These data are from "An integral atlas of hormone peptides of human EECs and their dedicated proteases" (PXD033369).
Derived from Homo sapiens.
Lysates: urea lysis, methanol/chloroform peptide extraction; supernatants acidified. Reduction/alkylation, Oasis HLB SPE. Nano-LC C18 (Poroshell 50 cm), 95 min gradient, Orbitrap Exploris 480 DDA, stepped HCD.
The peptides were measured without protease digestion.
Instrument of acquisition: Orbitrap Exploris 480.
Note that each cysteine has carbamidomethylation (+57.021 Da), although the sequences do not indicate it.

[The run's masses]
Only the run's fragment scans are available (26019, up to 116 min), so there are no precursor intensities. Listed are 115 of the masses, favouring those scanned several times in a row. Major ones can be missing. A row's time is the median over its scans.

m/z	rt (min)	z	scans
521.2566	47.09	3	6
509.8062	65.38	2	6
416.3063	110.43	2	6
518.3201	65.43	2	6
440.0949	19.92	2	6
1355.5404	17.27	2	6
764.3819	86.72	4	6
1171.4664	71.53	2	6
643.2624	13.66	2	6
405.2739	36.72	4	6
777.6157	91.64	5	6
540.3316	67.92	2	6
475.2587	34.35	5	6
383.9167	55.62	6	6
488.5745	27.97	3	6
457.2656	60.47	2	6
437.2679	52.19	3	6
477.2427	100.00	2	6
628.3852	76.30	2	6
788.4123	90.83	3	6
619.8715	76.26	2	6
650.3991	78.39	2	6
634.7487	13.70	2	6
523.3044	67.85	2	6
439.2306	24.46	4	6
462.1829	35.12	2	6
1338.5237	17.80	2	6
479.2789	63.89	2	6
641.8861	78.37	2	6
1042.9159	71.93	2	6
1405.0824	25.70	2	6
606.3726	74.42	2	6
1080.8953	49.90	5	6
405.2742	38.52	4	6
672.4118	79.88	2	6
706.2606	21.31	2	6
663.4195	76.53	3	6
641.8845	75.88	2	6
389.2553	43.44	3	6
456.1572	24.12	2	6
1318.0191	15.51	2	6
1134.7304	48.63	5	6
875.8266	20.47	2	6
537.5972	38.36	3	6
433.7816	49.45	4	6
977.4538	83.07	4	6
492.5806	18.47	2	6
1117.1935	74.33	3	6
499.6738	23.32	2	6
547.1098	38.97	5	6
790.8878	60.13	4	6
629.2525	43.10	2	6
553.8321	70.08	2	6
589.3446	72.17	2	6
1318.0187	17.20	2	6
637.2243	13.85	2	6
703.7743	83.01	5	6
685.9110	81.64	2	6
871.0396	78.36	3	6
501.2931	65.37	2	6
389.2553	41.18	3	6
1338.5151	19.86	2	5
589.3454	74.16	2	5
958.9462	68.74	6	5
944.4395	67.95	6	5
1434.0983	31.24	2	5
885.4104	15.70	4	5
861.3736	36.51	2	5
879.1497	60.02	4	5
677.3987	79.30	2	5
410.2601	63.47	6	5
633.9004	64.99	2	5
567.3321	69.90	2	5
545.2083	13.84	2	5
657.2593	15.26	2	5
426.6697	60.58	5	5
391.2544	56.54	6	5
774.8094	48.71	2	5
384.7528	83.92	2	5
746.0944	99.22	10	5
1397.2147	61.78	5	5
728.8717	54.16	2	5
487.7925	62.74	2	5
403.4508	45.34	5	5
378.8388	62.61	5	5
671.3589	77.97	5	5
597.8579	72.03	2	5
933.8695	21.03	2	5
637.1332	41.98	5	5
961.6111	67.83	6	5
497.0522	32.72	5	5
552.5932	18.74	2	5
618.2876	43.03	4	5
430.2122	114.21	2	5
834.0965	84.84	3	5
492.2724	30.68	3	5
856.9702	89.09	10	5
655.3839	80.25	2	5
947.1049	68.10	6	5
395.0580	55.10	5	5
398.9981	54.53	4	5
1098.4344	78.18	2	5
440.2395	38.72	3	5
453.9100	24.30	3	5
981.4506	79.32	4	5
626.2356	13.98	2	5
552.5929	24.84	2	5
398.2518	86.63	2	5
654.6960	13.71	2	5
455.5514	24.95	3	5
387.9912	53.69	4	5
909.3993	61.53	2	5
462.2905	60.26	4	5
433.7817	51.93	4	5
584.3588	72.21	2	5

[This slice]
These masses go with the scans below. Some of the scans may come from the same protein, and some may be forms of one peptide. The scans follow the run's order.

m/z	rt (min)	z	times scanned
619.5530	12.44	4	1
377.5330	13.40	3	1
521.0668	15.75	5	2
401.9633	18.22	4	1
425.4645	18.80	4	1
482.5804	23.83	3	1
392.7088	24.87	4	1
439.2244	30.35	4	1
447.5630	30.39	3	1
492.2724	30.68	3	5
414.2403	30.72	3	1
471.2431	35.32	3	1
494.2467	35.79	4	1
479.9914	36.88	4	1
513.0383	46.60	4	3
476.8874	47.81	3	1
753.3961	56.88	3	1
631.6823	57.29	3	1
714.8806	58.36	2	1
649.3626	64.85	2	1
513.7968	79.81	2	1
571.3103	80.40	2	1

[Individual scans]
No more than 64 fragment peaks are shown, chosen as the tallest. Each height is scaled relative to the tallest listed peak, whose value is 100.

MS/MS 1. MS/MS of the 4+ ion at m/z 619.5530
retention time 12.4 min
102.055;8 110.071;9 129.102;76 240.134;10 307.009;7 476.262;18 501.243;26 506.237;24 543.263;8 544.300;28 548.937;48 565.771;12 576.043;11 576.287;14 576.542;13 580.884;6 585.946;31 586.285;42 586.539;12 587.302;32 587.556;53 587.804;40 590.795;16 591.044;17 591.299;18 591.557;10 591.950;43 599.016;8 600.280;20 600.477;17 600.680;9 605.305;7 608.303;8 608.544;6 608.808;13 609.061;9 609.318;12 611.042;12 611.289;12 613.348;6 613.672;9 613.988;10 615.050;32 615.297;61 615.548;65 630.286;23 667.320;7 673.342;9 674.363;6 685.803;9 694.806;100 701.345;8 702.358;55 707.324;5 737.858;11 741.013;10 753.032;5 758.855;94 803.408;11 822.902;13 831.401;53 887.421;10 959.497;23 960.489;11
Plausible peptides:
- VRGYPEEKKEEEGSANRRPED | 90%
Protein: Chromogranin-A (CHGA, P10645)
What each peak is: E immonium = 102.055, b4 = 476.262, y9^2 = 501.243, y13^3 = 506.237, b9^2 = 544.300, y14^3 = 548.937, y15^3 = 591.950, parent-18^4 = 615.050, parent-17^4 = 615.297, parent-17^4 13C = 615.548, y11^2 = 630.286, y17^3 = 667.320, b11^2 = 673.342, a6 = 674.363, y12-18^2 = 685.803, y12^2 = 694.806, b6 = 702.358, b12^2 = 737.858, y13^2 = 758.855, a7 = 803.408, y14^2 = 822.902, b7 = 831.401, y15^2 = 887.421, b8 = 959.497

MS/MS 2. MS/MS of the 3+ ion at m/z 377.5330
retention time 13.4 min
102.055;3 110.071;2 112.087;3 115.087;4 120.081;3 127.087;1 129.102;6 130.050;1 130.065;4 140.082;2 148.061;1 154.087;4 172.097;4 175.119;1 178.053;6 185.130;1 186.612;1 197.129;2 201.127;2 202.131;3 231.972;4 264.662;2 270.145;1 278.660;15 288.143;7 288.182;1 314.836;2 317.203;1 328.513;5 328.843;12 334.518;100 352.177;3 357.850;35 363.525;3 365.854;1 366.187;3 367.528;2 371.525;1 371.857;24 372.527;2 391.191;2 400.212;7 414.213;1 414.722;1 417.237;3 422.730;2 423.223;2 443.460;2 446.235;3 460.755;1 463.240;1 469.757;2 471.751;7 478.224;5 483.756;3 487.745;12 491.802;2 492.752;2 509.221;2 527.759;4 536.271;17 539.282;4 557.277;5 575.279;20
Plausible peptides:
- RGWRPSSRE | 99%
Protein: Chromogranin-A (CHGA, P10645)
What each peak is: E immonium = 102.055, R-17 immonium = 112.087, y1-18 = 130.050, y1 = 148.061, b4-17^2 = 270.145, b4^2 = 278.660, y5^2 = 288.143, y6^2 = 366.187, parent-18^3 = 371.525, parent-17^3 = 371.857, y3 = 391.191, b3 = 400.212, b7^2 = 414.213, y4 = 478.224, b8-17^2 = 483.756, y8^2 = 487.745, b4-17 = 539.282, y5-18 = 557.277, y5 = 575.279

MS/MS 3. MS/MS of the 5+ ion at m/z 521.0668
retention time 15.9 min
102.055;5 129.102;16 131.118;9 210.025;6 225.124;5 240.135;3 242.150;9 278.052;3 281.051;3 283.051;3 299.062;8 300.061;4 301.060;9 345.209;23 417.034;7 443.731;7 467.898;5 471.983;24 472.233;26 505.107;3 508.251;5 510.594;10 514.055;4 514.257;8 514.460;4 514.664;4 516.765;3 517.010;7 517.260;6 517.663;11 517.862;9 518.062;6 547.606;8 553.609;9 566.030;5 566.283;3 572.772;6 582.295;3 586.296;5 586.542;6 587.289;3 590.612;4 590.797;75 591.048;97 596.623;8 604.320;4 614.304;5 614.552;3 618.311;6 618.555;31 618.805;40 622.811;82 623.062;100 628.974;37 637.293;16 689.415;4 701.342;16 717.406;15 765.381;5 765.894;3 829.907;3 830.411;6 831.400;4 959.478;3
Plausible peptides:
- LQVRGYPEEKKEEEGSANRRPE | 90%
Protein: Chromogranin-A (CHGA, P10645)
What each peak is: E immonium = 102.055, b2-17 = 225.124, b2 = 242.150, y8^2 = 443.731, y12^3 = 467.898, y9^2 = 508.251, y13^3 = 510.594, parent-17^5 = 517.663, parent-17^5 13C = 517.862, parent-17^5 13C2 = 518.062, y14^3 = 553.609, y10^2 = 572.772, y15^3 = 596.623, y16^3 = 628.974, y11^2 = 637.293, a6 = 689.415, y12^2 = 701.342, b6 = 717.406, y13^2 = 765.381, y14^2 = 829.907

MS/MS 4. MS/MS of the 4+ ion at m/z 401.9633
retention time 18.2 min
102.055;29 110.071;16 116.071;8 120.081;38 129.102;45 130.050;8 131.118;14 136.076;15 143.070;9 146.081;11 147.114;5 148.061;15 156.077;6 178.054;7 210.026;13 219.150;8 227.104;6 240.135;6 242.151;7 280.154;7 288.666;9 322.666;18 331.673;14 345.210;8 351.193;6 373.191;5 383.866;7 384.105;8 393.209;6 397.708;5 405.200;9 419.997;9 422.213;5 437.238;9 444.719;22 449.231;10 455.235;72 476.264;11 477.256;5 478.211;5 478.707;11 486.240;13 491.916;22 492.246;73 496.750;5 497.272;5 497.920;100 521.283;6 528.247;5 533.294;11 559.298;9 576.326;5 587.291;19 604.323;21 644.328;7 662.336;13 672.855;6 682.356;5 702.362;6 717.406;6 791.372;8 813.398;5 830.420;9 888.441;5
Compared with scan 3, this peptide measures about 996.47 Da lighter. Recurring here: that scan's b2 and b6. Moved by the same mass, divided by the ion's charge: that scan's y14^2 to 331.673 (y5^2 here).
Plausible peptides:
- LQVRGYPEEKKEE | 99%
Protein: Chromogranin-A (CHGA, P10645)
What each peak is: E immonium = 102.055, y1-18 = 130.050, Y immonium = 136.076, y1 = 148.061, b2 = 242.151, y5-18^2 = 322.666, y5^2 = 331.673, parent-17^4 = 397.708, y3 = 405.200, y10^3 = 422.213, y7^2 = 444.719, y11^3 = 455.235, int. VRGY = 476.264, y12^3 = 497.920, y4 = 533.294, y5-18 = 644.328, y5 = 662.336, y11^2 = 682.356, b6 = 717.406, y6 = 791.372, y7 = 888.441

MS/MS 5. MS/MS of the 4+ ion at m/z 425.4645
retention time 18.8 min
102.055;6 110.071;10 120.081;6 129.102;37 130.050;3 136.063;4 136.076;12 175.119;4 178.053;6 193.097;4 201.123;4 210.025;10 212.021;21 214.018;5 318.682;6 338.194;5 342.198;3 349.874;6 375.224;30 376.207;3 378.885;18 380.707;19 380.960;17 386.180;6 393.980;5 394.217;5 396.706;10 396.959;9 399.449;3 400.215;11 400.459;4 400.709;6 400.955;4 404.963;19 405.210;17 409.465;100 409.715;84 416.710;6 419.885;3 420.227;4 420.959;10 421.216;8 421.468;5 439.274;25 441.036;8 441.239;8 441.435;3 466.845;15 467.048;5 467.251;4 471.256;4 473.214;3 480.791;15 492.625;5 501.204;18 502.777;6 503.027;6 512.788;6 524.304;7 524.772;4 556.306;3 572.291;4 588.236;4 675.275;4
Plausible peptides:
- DNRDSSM[Oxidation]KLSFRAR | 99%
Protein: Chromogranin-A (CHGA, P10645)
What each peak is: F immonium = 120.081, y1 = 175.119, y5^2 = 318.682, y8^3 = 342.198, y6^2 = 375.224, b3 = 386.180, y13^4 = 396.706, y13^4 13C = 396.959, y10^3 = 400.215, parent-64^4 = 409.465, parent-64^4 13C = 409.715, parent-18^4 = 420.959, y7^2 = 439.274, a4 = 473.214, y8-64^2 = 480.791, b4 = 501.204, y8^2 = 512.788, y9-64^2 = 524.304, y9^2 = 556.306, b5 = 588.236, b6 = 675.275

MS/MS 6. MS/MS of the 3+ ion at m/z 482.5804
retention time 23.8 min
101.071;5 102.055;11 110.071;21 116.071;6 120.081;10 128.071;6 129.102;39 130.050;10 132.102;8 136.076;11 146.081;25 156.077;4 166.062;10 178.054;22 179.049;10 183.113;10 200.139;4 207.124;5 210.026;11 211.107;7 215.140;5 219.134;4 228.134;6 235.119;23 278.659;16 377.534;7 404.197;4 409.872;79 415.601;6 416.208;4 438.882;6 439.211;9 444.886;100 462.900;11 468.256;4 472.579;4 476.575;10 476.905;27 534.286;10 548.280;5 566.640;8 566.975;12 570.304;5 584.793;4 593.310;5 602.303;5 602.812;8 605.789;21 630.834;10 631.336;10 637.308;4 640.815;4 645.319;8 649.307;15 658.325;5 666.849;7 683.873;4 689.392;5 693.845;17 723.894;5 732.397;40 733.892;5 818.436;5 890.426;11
Compared with scan 2, this peptide measures about 315.14 Da heavier. The peaks in common include that scan's b4^2. Shifted by that mass, divided by the ion's charge: scan 2's y5 to 890.426 (y8 here), y8^2 to 645.319 (y11^2 here).
Plausible peptides:
- RGWRPSSREDSL | 55%
Protein: Chromogranin-A (CHGA, P10645), if the peptide is right
What each peak is: E immonium = 102.055, y1 = 132.102, y2 = 219.134, b4^2 = 278.659, parent-18^3 = 476.575, parent-17^3 = 476.905, b9-17^2 = 548.280, b10-17^2 = 605.789, y11^2 = 645.319, b11-17^2 = 649.307, y8 = 890.426

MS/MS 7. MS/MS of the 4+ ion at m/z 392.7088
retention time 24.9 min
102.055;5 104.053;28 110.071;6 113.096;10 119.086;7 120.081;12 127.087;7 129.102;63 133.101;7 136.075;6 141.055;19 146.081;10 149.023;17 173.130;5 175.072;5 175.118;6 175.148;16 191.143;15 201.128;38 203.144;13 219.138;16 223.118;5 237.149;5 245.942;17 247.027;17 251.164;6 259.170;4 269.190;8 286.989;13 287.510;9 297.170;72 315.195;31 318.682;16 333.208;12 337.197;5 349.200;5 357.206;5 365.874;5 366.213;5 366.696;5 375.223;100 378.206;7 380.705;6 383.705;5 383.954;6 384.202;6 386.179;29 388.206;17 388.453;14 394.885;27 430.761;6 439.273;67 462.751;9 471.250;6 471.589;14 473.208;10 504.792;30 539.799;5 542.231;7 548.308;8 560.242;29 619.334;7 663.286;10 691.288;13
Compared with scan 5, this peptide measures about 131.02 Da lighter. Shared peaks include that scan's y1, y5^2, y6^2 and y7^2.
Plausible peptides:
- NRDSSMKLSFRAR | 99%
Protein: Chromogranin-A (CHGA, P10645)
What each peak is: M immonium = 104.053, F immonium = 120.081, int. SS = 175.072, y1 = 175.118, y5^2 = 318.682, y9^3 = 365.874, y6-18^2 = 366.213, y6^2 = 375.223, b3 = 386.179, parent-18^4 = 388.206, parent-17^4 = 388.453, y10^3 = 394.885, y7-17^2 = 430.761, y7^2 = 439.273, b4 = 473.208, y8^2 = 504.792, y9-17^2 = 539.799, b5-18 = 542.231, y9^2 = 548.308, b5 = 560.242, y5-17 = 619.334, a6 = 663.286, b6 = 691.288

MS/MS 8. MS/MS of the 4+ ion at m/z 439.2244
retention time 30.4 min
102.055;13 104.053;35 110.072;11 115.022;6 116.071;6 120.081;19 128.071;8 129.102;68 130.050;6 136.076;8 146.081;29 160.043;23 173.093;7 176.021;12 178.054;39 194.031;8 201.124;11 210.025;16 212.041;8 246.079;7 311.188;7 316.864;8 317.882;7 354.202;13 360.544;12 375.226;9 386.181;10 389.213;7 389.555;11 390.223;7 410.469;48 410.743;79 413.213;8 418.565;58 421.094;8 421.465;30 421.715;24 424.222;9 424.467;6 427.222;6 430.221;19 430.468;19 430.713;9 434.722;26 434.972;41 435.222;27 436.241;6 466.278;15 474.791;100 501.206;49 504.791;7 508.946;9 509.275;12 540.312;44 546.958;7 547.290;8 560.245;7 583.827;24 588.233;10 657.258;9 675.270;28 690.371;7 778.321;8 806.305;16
Compared with scan 5, this peptide measures about 55.04 Da heavier. The peaks in common include scan 5's b3, b4, b5 and b6. Shifted by that mass, divided by the ion's charge: scan 5's y8^2 to 540.312 (y9^2 here), y8^3 to 360.544 (y9^3 here), y9^2 to 583.827 (y10^2 here), y10^3 to 418.565 (y11^3 here), y13^4 to 410.469 (y14^4 here).
Plausible peptides:
- DNRDSSMKLSFRARA | 99%
Protein: Chromogranin-A (CHGA, P10645)
What each peak is: M immonium = 104.053, F immonium = 120.081, int. LS = 201.124, y8^3 = 316.864, y6^2 = 354.202, y9^3 = 360.544, b3 = 386.181, y10^3 = 389.555, y14^4 = 410.469, y7^2 = 410.743, y11^3 = 418.565, parent-18^4 = 434.722, parent-17^4 = 434.972, parent-17^4 13C = 435.222, y8-17^2 = 466.278, y8^2 = 474.791, b4 = 501.206, y13^3 = 508.946, y9^2 = 540.312, y14^3 = 546.958, y14^3 13C = 547.290, a5 = 560.245, y10^2 = 583.827, b5 = 588.233, b6-18 = 657.258, b6 = 675.270, y6-17 = 690.371, a7 = 778.321, b7 = 806.305

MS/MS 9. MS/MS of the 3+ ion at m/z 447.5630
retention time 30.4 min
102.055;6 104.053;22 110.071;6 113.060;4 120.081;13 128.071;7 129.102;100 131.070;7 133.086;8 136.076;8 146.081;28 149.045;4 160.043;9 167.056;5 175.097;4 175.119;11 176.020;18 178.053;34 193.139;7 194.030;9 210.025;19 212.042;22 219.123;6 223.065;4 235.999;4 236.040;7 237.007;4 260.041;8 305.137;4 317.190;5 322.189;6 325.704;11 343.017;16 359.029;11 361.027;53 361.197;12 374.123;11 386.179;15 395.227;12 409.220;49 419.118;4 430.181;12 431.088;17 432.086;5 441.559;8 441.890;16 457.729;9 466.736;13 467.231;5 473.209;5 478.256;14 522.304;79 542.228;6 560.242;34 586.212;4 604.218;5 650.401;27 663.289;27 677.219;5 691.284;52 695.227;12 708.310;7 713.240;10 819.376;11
Against scan 7, the neutral mass is about 227.14 Da lighter. Shared peaks include that scan's b3, b4, b5, b6 and y1. Shifted by that mass, divided by the ion's charge: scan 7's y7^2 to 325.704 (y5^2 here).
Plausible peptides:
- NRDSSMKLSFR | 99%
Protein: Chromogranin-A (CHGA, P10645)
What each peak is: M immonium = 104.053, F immonium = 120.081, y1 = 175.119, y5-17^2 = 317.190, y2 = 322.189, y5^2 = 325.704, b3 = 386.179, y3 = 409.220, parent-18^3 = 441.559, parent-17^3 = 441.890, b8-18^2 = 457.729, b8^2 = 466.736, b4 = 473.209, y8^2 = 478.256, y4 = 522.304, b5-18 = 542.228, b5 = 560.242, y5 = 650.401, a6 = 663.289, b6 = 691.284, b7 = 819.376

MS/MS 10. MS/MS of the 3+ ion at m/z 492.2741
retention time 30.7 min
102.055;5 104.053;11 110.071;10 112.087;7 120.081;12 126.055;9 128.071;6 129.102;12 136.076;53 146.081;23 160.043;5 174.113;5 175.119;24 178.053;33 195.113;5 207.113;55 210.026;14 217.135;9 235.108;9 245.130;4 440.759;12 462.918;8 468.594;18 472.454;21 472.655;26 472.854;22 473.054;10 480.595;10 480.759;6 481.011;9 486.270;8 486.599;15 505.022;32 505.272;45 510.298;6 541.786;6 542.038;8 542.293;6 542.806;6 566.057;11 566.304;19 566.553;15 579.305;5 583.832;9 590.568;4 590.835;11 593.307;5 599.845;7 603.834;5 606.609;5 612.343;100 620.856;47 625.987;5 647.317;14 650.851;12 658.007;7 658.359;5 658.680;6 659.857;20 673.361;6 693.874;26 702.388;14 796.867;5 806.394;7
Plausible peptides:
- AYGFRGPGPQLRR | 90%
Protein: Chromogranin-A (CHGA, P10645)
What each peak is: R-17 immonium = 112.087, F immonium = 120.081, Y immonium = 136.076, y1 = 175.119, a2 = 207.113, b2 = 235.108, y8^2 = 440.759, y12^3 = 468.594, parent-18^3 = 486.270, parent-17^3 = 486.599, y9-17^2 = 510.298, y10-17^2 = 583.832, y11-17^2 = 612.343, y11^2 = 620.856, b12^2 = 650.851, y12-17^2 = 693.874, y12^2 = 702.388, b8 = 806.394

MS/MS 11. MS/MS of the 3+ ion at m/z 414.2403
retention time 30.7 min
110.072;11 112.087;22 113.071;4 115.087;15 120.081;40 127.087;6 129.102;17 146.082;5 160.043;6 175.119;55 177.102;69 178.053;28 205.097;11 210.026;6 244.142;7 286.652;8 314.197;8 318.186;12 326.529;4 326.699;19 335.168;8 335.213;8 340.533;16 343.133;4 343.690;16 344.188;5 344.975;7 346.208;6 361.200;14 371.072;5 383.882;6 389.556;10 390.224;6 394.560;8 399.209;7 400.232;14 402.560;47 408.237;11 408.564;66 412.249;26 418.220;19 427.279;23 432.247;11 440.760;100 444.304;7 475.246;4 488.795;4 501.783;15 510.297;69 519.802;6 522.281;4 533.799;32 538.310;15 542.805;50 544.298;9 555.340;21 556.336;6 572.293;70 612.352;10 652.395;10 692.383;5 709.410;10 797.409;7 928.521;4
Relative to scan 10, this peptide measures about 234.10 Da lighter. Shared peaks include that scan's y1 and y8^2. Shifted by that mass, divided by the ion's charge: that scan's b8 to 572.293 (b6 here), b12^2 to 533.799 (b10^2 here).
Plausible peptides:
- GFRGPGPQLRR | 99%
Protein: Chromogranin-A (CHGA, P10645)
What each peak is: R-17 immonium = 112.087, F immonium = 120.081, y1 = 175.119, a2 = 177.102, b2 = 205.097, b6^2 = 286.652, y2-17 = 314.197, y5-17^2 = 326.699, y5^2 = 335.213, y9^3 = 346.208, b3 = 361.200, a4 = 390.224, b8^2 = 399.209, parent-18^3 = 408.237, parent-17^3 = 408.564, y7^2 = 412.249, b4 = 418.220, y3-17 = 427.279, y8-17^2 = 432.247, y8^2 = 440.760, y3 = 444.304, y9-17^2 = 510.297, b10^2 = 533.799, a6 = 544.298, y4-17 = 555.340, b6 = 572.293, y5-17 = 652.395, y6-17 = 709.410, b8 = 797.409

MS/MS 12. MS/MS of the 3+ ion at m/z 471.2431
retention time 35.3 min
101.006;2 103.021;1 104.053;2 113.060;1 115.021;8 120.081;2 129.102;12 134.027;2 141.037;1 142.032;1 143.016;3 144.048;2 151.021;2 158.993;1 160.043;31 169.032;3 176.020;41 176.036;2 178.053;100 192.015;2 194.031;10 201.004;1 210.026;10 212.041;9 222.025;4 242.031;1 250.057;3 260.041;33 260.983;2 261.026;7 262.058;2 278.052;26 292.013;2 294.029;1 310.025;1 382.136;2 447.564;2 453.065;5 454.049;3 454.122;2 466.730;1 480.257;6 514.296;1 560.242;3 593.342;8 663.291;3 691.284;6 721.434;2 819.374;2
Relative to scan 9, the neutral mass is about 71.04 Da heavier. Recurring here: that scan's b5, b6, b7 and b8^2. Moved by the same mass: that scan's y3 to 480.257 (y4 here), y4 to 593.342 (y5 here), y5 to 721.434 (y6 here).
Plausible peptides:
- NRDSSMKLSFRA | 90%
Protein: Chromogranin-A (CHGA, P10645)
What each peak is: M immonium = 104.053, F immonium = 120.081, b8^2 = 466.730, y4 = 480.257, b5 = 560.242, y5 = 593.342, a6 = 663.291, b6 = 691.284, y6 = 721.434, b7 = 819.374

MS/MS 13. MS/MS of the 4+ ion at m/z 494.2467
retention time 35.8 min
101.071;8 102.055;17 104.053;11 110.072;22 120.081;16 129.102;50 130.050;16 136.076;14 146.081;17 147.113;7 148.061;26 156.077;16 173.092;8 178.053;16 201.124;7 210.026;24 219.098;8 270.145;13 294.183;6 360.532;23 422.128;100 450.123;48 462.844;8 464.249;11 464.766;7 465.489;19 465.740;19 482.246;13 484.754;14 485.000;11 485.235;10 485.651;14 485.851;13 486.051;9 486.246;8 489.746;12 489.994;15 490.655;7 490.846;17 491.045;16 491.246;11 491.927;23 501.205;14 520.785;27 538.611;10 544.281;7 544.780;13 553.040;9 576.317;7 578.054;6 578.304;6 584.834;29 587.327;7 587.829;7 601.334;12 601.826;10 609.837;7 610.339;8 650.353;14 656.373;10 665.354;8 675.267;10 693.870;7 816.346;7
Relative to scan 8, the neutral mass is about 220.09 Da heavier. Recurring here: that scan's b4 and b6. Shifted by that mass, divided by the ion's charge: that scan's y6^2 to 464.249 (y8^2 here), y7^2 to 520.785 (y9^2 here), y8^2 to 584.834 (y10^2 here), y9^2 to 650.353 (y11^2 here), y10^2 to 693.870 (y12^2 here).
Plausible peptides:
- DNRDSSMKLSFRARAYG | 90%
Protein: Chromogranin-A (CHGA, P10645)
What each peak is: M immonium = 104.053, F immonium = 120.081, Y immonium = 136.076, y8^2 = 464.249, y16^4 = 465.489, y16^4 13C = 465.740, parent-18^4 = 489.746, parent-17^4 = 489.994, y13^3 = 491.927, b4 = 501.205, y9^2 = 520.785, y10-17^2 = 576.317, y10^2 = 584.834, y11^2 = 650.353, b6 = 675.267, y12^2 = 693.870

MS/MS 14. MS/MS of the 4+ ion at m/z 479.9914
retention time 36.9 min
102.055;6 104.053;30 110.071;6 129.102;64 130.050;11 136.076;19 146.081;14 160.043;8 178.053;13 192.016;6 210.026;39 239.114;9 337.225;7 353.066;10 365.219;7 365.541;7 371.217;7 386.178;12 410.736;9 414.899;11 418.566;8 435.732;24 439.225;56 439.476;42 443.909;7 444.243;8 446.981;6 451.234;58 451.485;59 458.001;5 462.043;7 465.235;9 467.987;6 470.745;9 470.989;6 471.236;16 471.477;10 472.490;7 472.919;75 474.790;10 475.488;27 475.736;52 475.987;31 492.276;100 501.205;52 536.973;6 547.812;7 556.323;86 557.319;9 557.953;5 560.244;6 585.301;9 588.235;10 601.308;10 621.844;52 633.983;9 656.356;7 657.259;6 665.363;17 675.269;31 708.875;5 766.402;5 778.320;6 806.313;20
Relative to scan 13, the neutral mass is about 57.02 Da lighter. Shared peaks include that scan's b4 and b6. Shifted by that mass, divided by the ion's charge: scan 13's y8^2 to 435.732 (y7^2 here), y9^2 to 492.276 (y8^2 here), y10^2 to 556.323 (y9^2 here), y11^2 to 621.844 (y10^2 here), y12^2 to 665.363 (y11^2 here).
Plausible peptides:
- DNRDSSMKLSFRARAY | 99%
Protein: Chromogranin-A (CHGA, P10645)
What each peak is: M immonium = 104.053, Y immonium = 136.076, y9^3 = 371.217, b3 = 386.178, y10^3 = 414.899, y7^2 = 435.732, y11^3 = 443.909, y11^3 13C = 444.243, y15^4 = 451.234, y15^4 13C = 451.485, y12^3 = 472.919, parent-18^4 = 475.488, parent-17^4 = 475.736, parent-17^4 13C = 475.987, y8^2 = 492.276, b4 = 501.205, y9-17^2 = 547.812, y9^2 = 556.323, a5 = 560.244, b5 = 588.235, y15^3 = 601.308, y10^2 = 621.844, y11-18^2 = 656.356, b6-18 = 657.259, y11^2 = 665.363, b6 = 675.269, y12^2 = 708.875, a7 = 778.320, b7 = 806.313

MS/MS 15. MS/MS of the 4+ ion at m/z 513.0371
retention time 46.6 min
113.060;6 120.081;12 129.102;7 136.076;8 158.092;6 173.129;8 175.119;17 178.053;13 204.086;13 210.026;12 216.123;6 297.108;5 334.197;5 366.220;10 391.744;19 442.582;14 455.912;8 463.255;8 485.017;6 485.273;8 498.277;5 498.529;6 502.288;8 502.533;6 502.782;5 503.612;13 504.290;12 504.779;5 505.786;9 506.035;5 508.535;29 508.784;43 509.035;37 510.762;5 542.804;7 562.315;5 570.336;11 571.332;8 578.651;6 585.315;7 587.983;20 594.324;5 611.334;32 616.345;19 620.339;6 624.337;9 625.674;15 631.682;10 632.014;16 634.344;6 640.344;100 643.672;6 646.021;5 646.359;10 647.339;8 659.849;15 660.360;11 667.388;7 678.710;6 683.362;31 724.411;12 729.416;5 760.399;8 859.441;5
Plausible peptides:
- LSFRARAYGFRGPGPQLR | 99%
Protein: Chromogranin-A (CHGA, P10645)
What each peak is: F immonium = 120.081, Y immonium = 136.076, y1-17 = 158.092, a2 = 173.129, y1 = 175.119, y6^2 = 334.197, b6^2 = 366.220, b11^3 = 442.582, b9-18^2 = 502.782, b4 = 504.290, y9-17^2 = 505.786, parent-18^4 = 508.535, parent-17^4 = 508.784, parent-17^4 13C = 509.035, y10^2 = 542.804, y5 = 570.336, b10^2 = 585.315, b16^3 = 587.983, y11^2 = 624.337, b17^3 = 625.674, y17^3 = 646.021, y17^3 13C = 646.359, y12^2 = 659.849, y6 = 667.388, b12-17^2 = 683.362, y7 = 724.411, b14-17^2 = 760.399

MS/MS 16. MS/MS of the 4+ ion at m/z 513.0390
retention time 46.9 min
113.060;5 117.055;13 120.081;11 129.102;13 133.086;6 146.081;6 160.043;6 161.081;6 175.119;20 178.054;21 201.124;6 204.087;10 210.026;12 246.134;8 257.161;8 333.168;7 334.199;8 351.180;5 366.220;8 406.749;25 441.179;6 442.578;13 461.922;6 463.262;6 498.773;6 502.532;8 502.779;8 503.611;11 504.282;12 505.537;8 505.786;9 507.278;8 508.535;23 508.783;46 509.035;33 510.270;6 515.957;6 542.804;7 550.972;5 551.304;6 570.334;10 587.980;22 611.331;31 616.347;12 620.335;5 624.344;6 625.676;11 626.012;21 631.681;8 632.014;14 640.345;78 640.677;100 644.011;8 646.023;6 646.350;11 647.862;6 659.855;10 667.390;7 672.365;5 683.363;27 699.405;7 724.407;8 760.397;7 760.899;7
The same precursor as scan 15 and at about the same time. The peaks in common include that scan's y1, y5, y6, y6^2, y7, y10^2, y12^2 and y17^3.
Plausible peptides:
- LSFRARAYGFRGPGPQLR | 99%
Protein: Chromogranin-A (CHGA, P10645)
What each peak is: F immonium = 120.081, y1 = 175.119, b2 = 201.124, y4^2 = 257.161, y6^2 = 334.199, b6^2 = 366.220, b11^3 = 442.578, b9-18^2 = 502.779, y9-17^2 = 505.786, parent-18^4 = 508.535, parent-17^4 = 508.783, parent-17^4 13C = 509.035, y14^3 = 515.957, y10^2 = 542.804, y5 = 570.334, b16^3 = 587.980, b17^3 = 625.676, b17^3 13C = 626.012, y17^3 = 646.023, y12^2 = 659.855, y6 = 667.390, b12-17^2 = 683.363, y7 = 724.407, b14-17^2 = 760.397, b14-17^2 13C = 760.899

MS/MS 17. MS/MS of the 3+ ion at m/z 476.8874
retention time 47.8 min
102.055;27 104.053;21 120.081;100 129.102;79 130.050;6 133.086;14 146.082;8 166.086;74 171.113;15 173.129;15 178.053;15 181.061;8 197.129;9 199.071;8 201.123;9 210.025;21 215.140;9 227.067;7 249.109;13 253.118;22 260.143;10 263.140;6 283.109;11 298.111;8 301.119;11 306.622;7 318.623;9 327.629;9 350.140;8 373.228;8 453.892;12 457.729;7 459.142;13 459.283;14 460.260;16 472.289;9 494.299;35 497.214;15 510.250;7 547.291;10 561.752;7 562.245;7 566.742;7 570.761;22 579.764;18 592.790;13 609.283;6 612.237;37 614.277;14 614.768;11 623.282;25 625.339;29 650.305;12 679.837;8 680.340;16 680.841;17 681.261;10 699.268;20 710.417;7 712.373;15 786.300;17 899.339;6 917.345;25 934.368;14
Plausible peptides:
- EDNRDSSMKLSF | 99%
Protein: Chromogranin-A (CHGA, P10645)
What each peak is: a1 = 102.055, M immonium = 104.053, F immonium = 120.081, y1 = 166.086, int. LS-28 = 173.129, int. LS = 201.123, b2-18 = 227.067, b4-18^2 = 249.109, y2 = 253.118, int. MK = 260.143, b5-18^2 = 306.622, b6-18^2 = 350.140, int. MKL = 373.228, int. SMKL = 460.260, y4 = 494.299, b4-18 = 497.214, b10-18^2 = 579.764, y10^2 = 592.790, b5-18 = 612.237, b11-18^2 = 623.282, y5 = 625.339, y11^2 = 650.305, b6-18 = 699.268, y6 = 712.373, b7-18 = 786.300, b8-18 = 917.345

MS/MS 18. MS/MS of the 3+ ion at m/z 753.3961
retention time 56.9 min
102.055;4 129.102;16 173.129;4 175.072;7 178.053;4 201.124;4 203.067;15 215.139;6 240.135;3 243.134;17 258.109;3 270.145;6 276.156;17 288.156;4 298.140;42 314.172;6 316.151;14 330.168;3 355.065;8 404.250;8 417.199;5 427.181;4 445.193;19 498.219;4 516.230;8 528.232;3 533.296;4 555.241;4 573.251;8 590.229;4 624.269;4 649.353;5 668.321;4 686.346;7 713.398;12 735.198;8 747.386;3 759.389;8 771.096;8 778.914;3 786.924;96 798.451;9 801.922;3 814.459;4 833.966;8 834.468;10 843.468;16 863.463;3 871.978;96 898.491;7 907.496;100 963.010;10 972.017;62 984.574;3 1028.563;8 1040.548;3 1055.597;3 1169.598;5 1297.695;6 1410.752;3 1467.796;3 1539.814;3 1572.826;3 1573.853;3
Plausible peptides:
- DSLEAGLPLQVRGYPEEKKE | 99%
Protein: Chromogranin-A (CHGA, P10645)
What each peak is: E immonium = 102.055, int. SL-28 = 173.129, a2 = 175.072, int. SL = 201.124, b2 = 203.067, int. LE-28 = 215.139, int. LE = 243.134, int. EAG = 258.109, y2 = 276.156, a3 = 288.156, b3-18 = 298.140, int. LEA = 314.172, b3 = 316.151, int. SLE = 330.168, y3 = 404.250, a4 = 417.199, b4-18 = 427.181, b4 = 445.193, b5-18 = 498.219, b5 = 516.230, y4 = 533.296, b6-18 = 555.241, b6 = 573.251, b7-18 = 668.321, parent-18^3 = 747.386, y6 = 759.389, y13^2 = 786.924, y14-18^2 = 834.468, y14^2 = 843.468, y15-17^2 = 863.463, y15^2 = 871.978, y16-18^2 = 898.491, y16^2 = 907.496, y17-18^2 = 963.010, y17^2 = 972.017, y18^2 = 1028.563

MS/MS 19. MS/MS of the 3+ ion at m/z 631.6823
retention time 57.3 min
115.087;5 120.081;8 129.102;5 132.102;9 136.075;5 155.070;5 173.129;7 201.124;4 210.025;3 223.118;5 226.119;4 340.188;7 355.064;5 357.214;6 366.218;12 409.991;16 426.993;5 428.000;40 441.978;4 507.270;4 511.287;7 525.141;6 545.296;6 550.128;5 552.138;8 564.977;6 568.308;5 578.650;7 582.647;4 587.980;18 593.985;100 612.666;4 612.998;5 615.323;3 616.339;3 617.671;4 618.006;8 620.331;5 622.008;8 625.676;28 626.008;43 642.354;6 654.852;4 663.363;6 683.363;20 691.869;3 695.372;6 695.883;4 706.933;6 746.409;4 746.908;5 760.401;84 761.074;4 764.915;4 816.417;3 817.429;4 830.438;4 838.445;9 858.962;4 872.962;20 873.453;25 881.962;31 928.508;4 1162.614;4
Against scan 15, the neutral mass is about 156.09 Da lighter. The peaks in common include scan 15's b6^2. Moved by the same mass, divided by the ion's charge: scan 15's y6 to 511.287 (y5 here), y7 to 568.308 (y6 here), y17^3 to 593.985 (y16^3 here).
Plausible peptides:
- LSFRARAYGFRGPGPQL | 99%
Protein: Chromogranin-A (CHGA, P10645)
What each peak is: F immonium = 120.081, y1 = 132.102, Y immonium = 136.075, a2 = 173.129, b2 = 201.124, int. PQ = 226.119, y3-17 = 340.188, y3 = 357.214, b6^2 = 366.218, y5 = 511.287, y15^3 = 564.977, y6 = 568.308, y16^3 = 593.985, parent-18^3 = 625.676, parent-17^3 = 626.008, b11-17^2 = 654.852, b11^2 = 663.363, b12-17^2 = 683.363, b12^2 = 691.869, y13^2 = 695.372, b14-17^2 = 760.401, y14-17^2 = 764.915, b15^2 = 817.429, y15-17^2 = 838.445, b16-17^2 = 872.962, y16-17^2 = 881.962, y9 = 928.508, y11 = 1162.614

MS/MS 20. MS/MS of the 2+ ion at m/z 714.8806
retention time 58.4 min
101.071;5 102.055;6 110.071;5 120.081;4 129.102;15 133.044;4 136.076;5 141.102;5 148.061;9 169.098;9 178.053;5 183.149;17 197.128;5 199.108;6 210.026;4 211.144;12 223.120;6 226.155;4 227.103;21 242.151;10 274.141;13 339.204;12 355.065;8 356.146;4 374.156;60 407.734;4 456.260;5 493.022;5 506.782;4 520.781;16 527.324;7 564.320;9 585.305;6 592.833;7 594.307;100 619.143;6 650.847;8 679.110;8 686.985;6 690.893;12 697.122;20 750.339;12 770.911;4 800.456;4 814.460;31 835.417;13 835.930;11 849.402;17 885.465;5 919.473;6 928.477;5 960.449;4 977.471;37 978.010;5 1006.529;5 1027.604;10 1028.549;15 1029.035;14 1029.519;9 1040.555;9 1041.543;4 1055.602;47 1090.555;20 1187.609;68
Plausible peptides:
- AGLPLQVRGYPEE | 99%
Protein: Chromogranin-A (CHGA, P10645)
What each peak is: a2 = 101.071, E immonium = 102.055, Y immonium = 136.076, y1 = 148.061, int. LP-28 = 183.149, int. PE-28 = 199.108, int. LP = 211.144, int. PE = 227.103, b3 = 242.151, b4 = 339.204, y3-18 = 356.146, y3 = 374.156, y10-18^2 = 585.305, y10^2 = 594.307, y11^2 = 650.847, y6 = 750.339, y8-17 = 960.449, y8 = 977.471, a10 = 1027.604, b10 = 1055.602, y9 = 1090.555, y10 = 1187.609

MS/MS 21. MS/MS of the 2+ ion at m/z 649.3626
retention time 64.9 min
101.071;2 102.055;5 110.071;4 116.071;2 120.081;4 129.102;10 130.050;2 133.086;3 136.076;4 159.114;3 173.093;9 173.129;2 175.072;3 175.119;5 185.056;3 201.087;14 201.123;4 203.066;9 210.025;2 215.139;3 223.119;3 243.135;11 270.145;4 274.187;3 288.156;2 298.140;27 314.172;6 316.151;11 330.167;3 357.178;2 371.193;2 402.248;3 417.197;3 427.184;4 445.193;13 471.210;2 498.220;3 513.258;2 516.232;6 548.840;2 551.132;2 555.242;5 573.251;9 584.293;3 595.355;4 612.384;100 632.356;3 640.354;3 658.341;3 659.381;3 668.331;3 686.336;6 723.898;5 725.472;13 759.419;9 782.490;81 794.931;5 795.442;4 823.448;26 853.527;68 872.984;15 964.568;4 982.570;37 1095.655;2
Compared with scan 18, the neutral mass is about 960.46 Da lighter. Shared peaks include that scan's b2, b3, b4, b5 and b6.
Plausible peptides:
- DSLEAGLPLQVR | 99%
Protein: Chromogranin-A (CHGA, P10645)
What each peak is: Q immonium = 101.071, E immonium = 102.055, int. EA-28 = 173.093, int. SL-28 = 173.129, a2 = 175.072, y1 = 175.119, b2-18 = 185.056, int. EA = 201.087, int. SL = 201.123, b2 = 203.066, int. LE-28 = 215.139, int. LE = 243.135, y2 = 274.187, a3 = 288.156, b3-18 = 298.140, int. LEA = 314.172, b3 = 316.151, int. SLE = 330.167, int. LEAG = 371.193, y3 = 402.248, a4 = 417.197, b4-18 = 427.184, b4 = 445.193, b5-18 = 498.220, b5 = 516.232, b6-18 = 555.242, b6 = 573.251, y5-17 = 595.355, y5 = 612.384, parent-18^2 = 640.354, a7 = 658.341, b7-18 = 668.331, b7 = 686.336, y6 = 725.472, y7 = 782.490, y8 = 853.527, y9 = 982.570, y10 = 1095.655

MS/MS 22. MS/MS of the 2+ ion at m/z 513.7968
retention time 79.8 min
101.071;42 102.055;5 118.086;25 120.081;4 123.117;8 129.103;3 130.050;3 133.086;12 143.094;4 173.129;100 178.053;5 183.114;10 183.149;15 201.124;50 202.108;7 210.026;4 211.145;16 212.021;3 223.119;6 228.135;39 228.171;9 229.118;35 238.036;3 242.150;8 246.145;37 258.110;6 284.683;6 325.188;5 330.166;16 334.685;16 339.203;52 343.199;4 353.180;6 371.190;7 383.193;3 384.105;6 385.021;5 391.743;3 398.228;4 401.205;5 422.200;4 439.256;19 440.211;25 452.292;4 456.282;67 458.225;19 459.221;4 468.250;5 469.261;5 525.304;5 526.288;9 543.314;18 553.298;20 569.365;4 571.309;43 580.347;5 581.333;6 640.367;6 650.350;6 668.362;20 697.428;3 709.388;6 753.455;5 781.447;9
Plausible peptides:
- SLEAGLPLQV | 99%
Protein: Chromogranin-A (CHGA, P10645)
What each peak is: Q immonium = 101.071, E immonium = 102.055, y1 = 118.086, a2 = 173.129, b2-18 = 183.114, int. LP-28 = 183.149, b2 = 201.124, int. LP = 211.145, y2-18 = 228.135, y2-17 = 229.118, int. LQ = 242.150, y2 = 246.145, int. EAG = 258.110, b3 = 330.166, int. PLQ = 339.203, int. LEAG = 371.190, b4-18 = 383.193, b4 = 401.205, y4-17 = 439.256, b5-18 = 440.211, y4 = 456.282, b5 = 458.225, a6 = 543.314, b6-18 = 553.298, y5 = 569.365, b6 = 571.309, a7 = 640.367, b7-18 = 650.350, b7 = 668.362, y7 = 697.428, a8 = 753.455, b8 = 781.447

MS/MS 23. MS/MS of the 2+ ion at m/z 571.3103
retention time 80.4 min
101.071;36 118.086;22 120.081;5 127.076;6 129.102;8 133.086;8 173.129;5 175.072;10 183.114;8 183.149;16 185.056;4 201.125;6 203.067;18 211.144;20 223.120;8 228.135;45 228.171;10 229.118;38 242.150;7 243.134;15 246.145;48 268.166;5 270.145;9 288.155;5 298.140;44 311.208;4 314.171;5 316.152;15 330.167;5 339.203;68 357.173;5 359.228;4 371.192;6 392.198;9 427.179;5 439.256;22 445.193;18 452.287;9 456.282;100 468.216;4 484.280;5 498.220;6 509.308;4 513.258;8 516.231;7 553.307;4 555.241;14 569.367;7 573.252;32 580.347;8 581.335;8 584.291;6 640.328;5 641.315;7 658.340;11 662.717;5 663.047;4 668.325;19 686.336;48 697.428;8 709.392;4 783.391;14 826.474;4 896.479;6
Compared with scan 22, this peptide measures about 115.03 Da heavier. Recurring here: that scan's y1, y2, y4, y5 and y7. Moved by the same mass: that scan's b2 to 316.152 (b3 here), b3 to 445.193 (b4 here), b4 to 516.231 (b5 here), b5 to 573.252 (b6 here), b6 to 686.336 (b7 here).
Plausible peptides:
- DSLEAGLPLQV | 99%
Protein: Chromogranin-A (CHGA, P10645)
What each peak is: Q immonium = 101.071, y1 = 118.086, int. SL-28 = 173.129, a2 = 175.072, int. SL-18 = 183.114, int. LP-28 = 183.149, b2-18 = 185.056, int. SL = 201.125, b2 = 203.067, int. LP = 211.144, y2-18 = 228.135, y2-17 = 229.118, int. LQ = 242.150, int. LE = 243.134, y2 = 246.145, int. GLP = 268.166, a3 = 288.155, b3-18 = 298.140, int. LEA = 314.171, b3 = 316.152, int. SLE = 330.167, int. PLQ = 339.203, y3 = 359.228, int. LEAG = 371.192, b4-18 = 427.179, y4-17 = 439.256, b4 = 445.193, int. LPLQ = 452.287, y4 = 456.282, b5-18 = 498.220, b5 = 516.231, b6-18 = 555.241, y5 = 569.367, b6 = 573.252, a7 = 658.340, b7-18 = 668.325, b7 = 686.336, y7 = 697.428, b8 = 783.391, y8 = 826.474, b9 = 896.479

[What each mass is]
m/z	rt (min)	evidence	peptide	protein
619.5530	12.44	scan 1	VRGYPEEKKEEEGSANRRPED	CHGA
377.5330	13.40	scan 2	RGWRPSSRE	CHGA
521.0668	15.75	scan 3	LQVRGYPEEKKEEEGSANRRPE	CHGA
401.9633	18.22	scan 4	LQVRGYPEEKKEE	CHGA
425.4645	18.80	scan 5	DNRDSSM[Oxidation]KLSFRAR	CHGA
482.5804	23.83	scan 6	RGWRPSSREDSL (uncertain)	CHGA, if the peptide is right
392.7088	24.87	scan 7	NRDSSMKLSFRAR	CHGA
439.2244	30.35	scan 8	DNRDSSMKLSFRARA	CHGA
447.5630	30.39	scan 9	NRDSSMKLSFR	CHGA
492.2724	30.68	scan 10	AYGFRGPGPQLRR	CHGA
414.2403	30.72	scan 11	GFRGPGPQLRR	CHGA
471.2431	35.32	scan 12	NRDSSMKLSFRA	CHGA
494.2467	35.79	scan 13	DNRDSSMKLSFRARAYG	CHGA
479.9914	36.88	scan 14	DNRDSSMKLSFRARAY	CHGA
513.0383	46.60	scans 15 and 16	LSFRARAYGFRGPGPQLR	CHGA
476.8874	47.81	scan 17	EDNRDSSMKLSF	CHGA
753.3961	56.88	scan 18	DSLEAGLPLQVRGYPEEKKE	CHGA
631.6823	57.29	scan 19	LSFRARAYGFRGPGPQL	CHGA
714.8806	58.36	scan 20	AGLPLQVRGYPEE	CHGA
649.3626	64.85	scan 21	DSLEAGLPLQVR	CHGA
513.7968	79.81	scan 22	SLEAGLPLQV	CHGA
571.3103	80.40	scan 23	DSLEAGLPLQV	CHGA

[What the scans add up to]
- Scans 1, 2, 3, 4, 5, 7, 8, 9, 10, 11, 12, 13, 14, 15, 16, 17, 18, 19, 20, 21, 22 and 23: 21 peptides of Chromogranin-A (CHGA, P10645). These scans cover residues 365-431 of its 457 residues. Scan 6 may belong here too.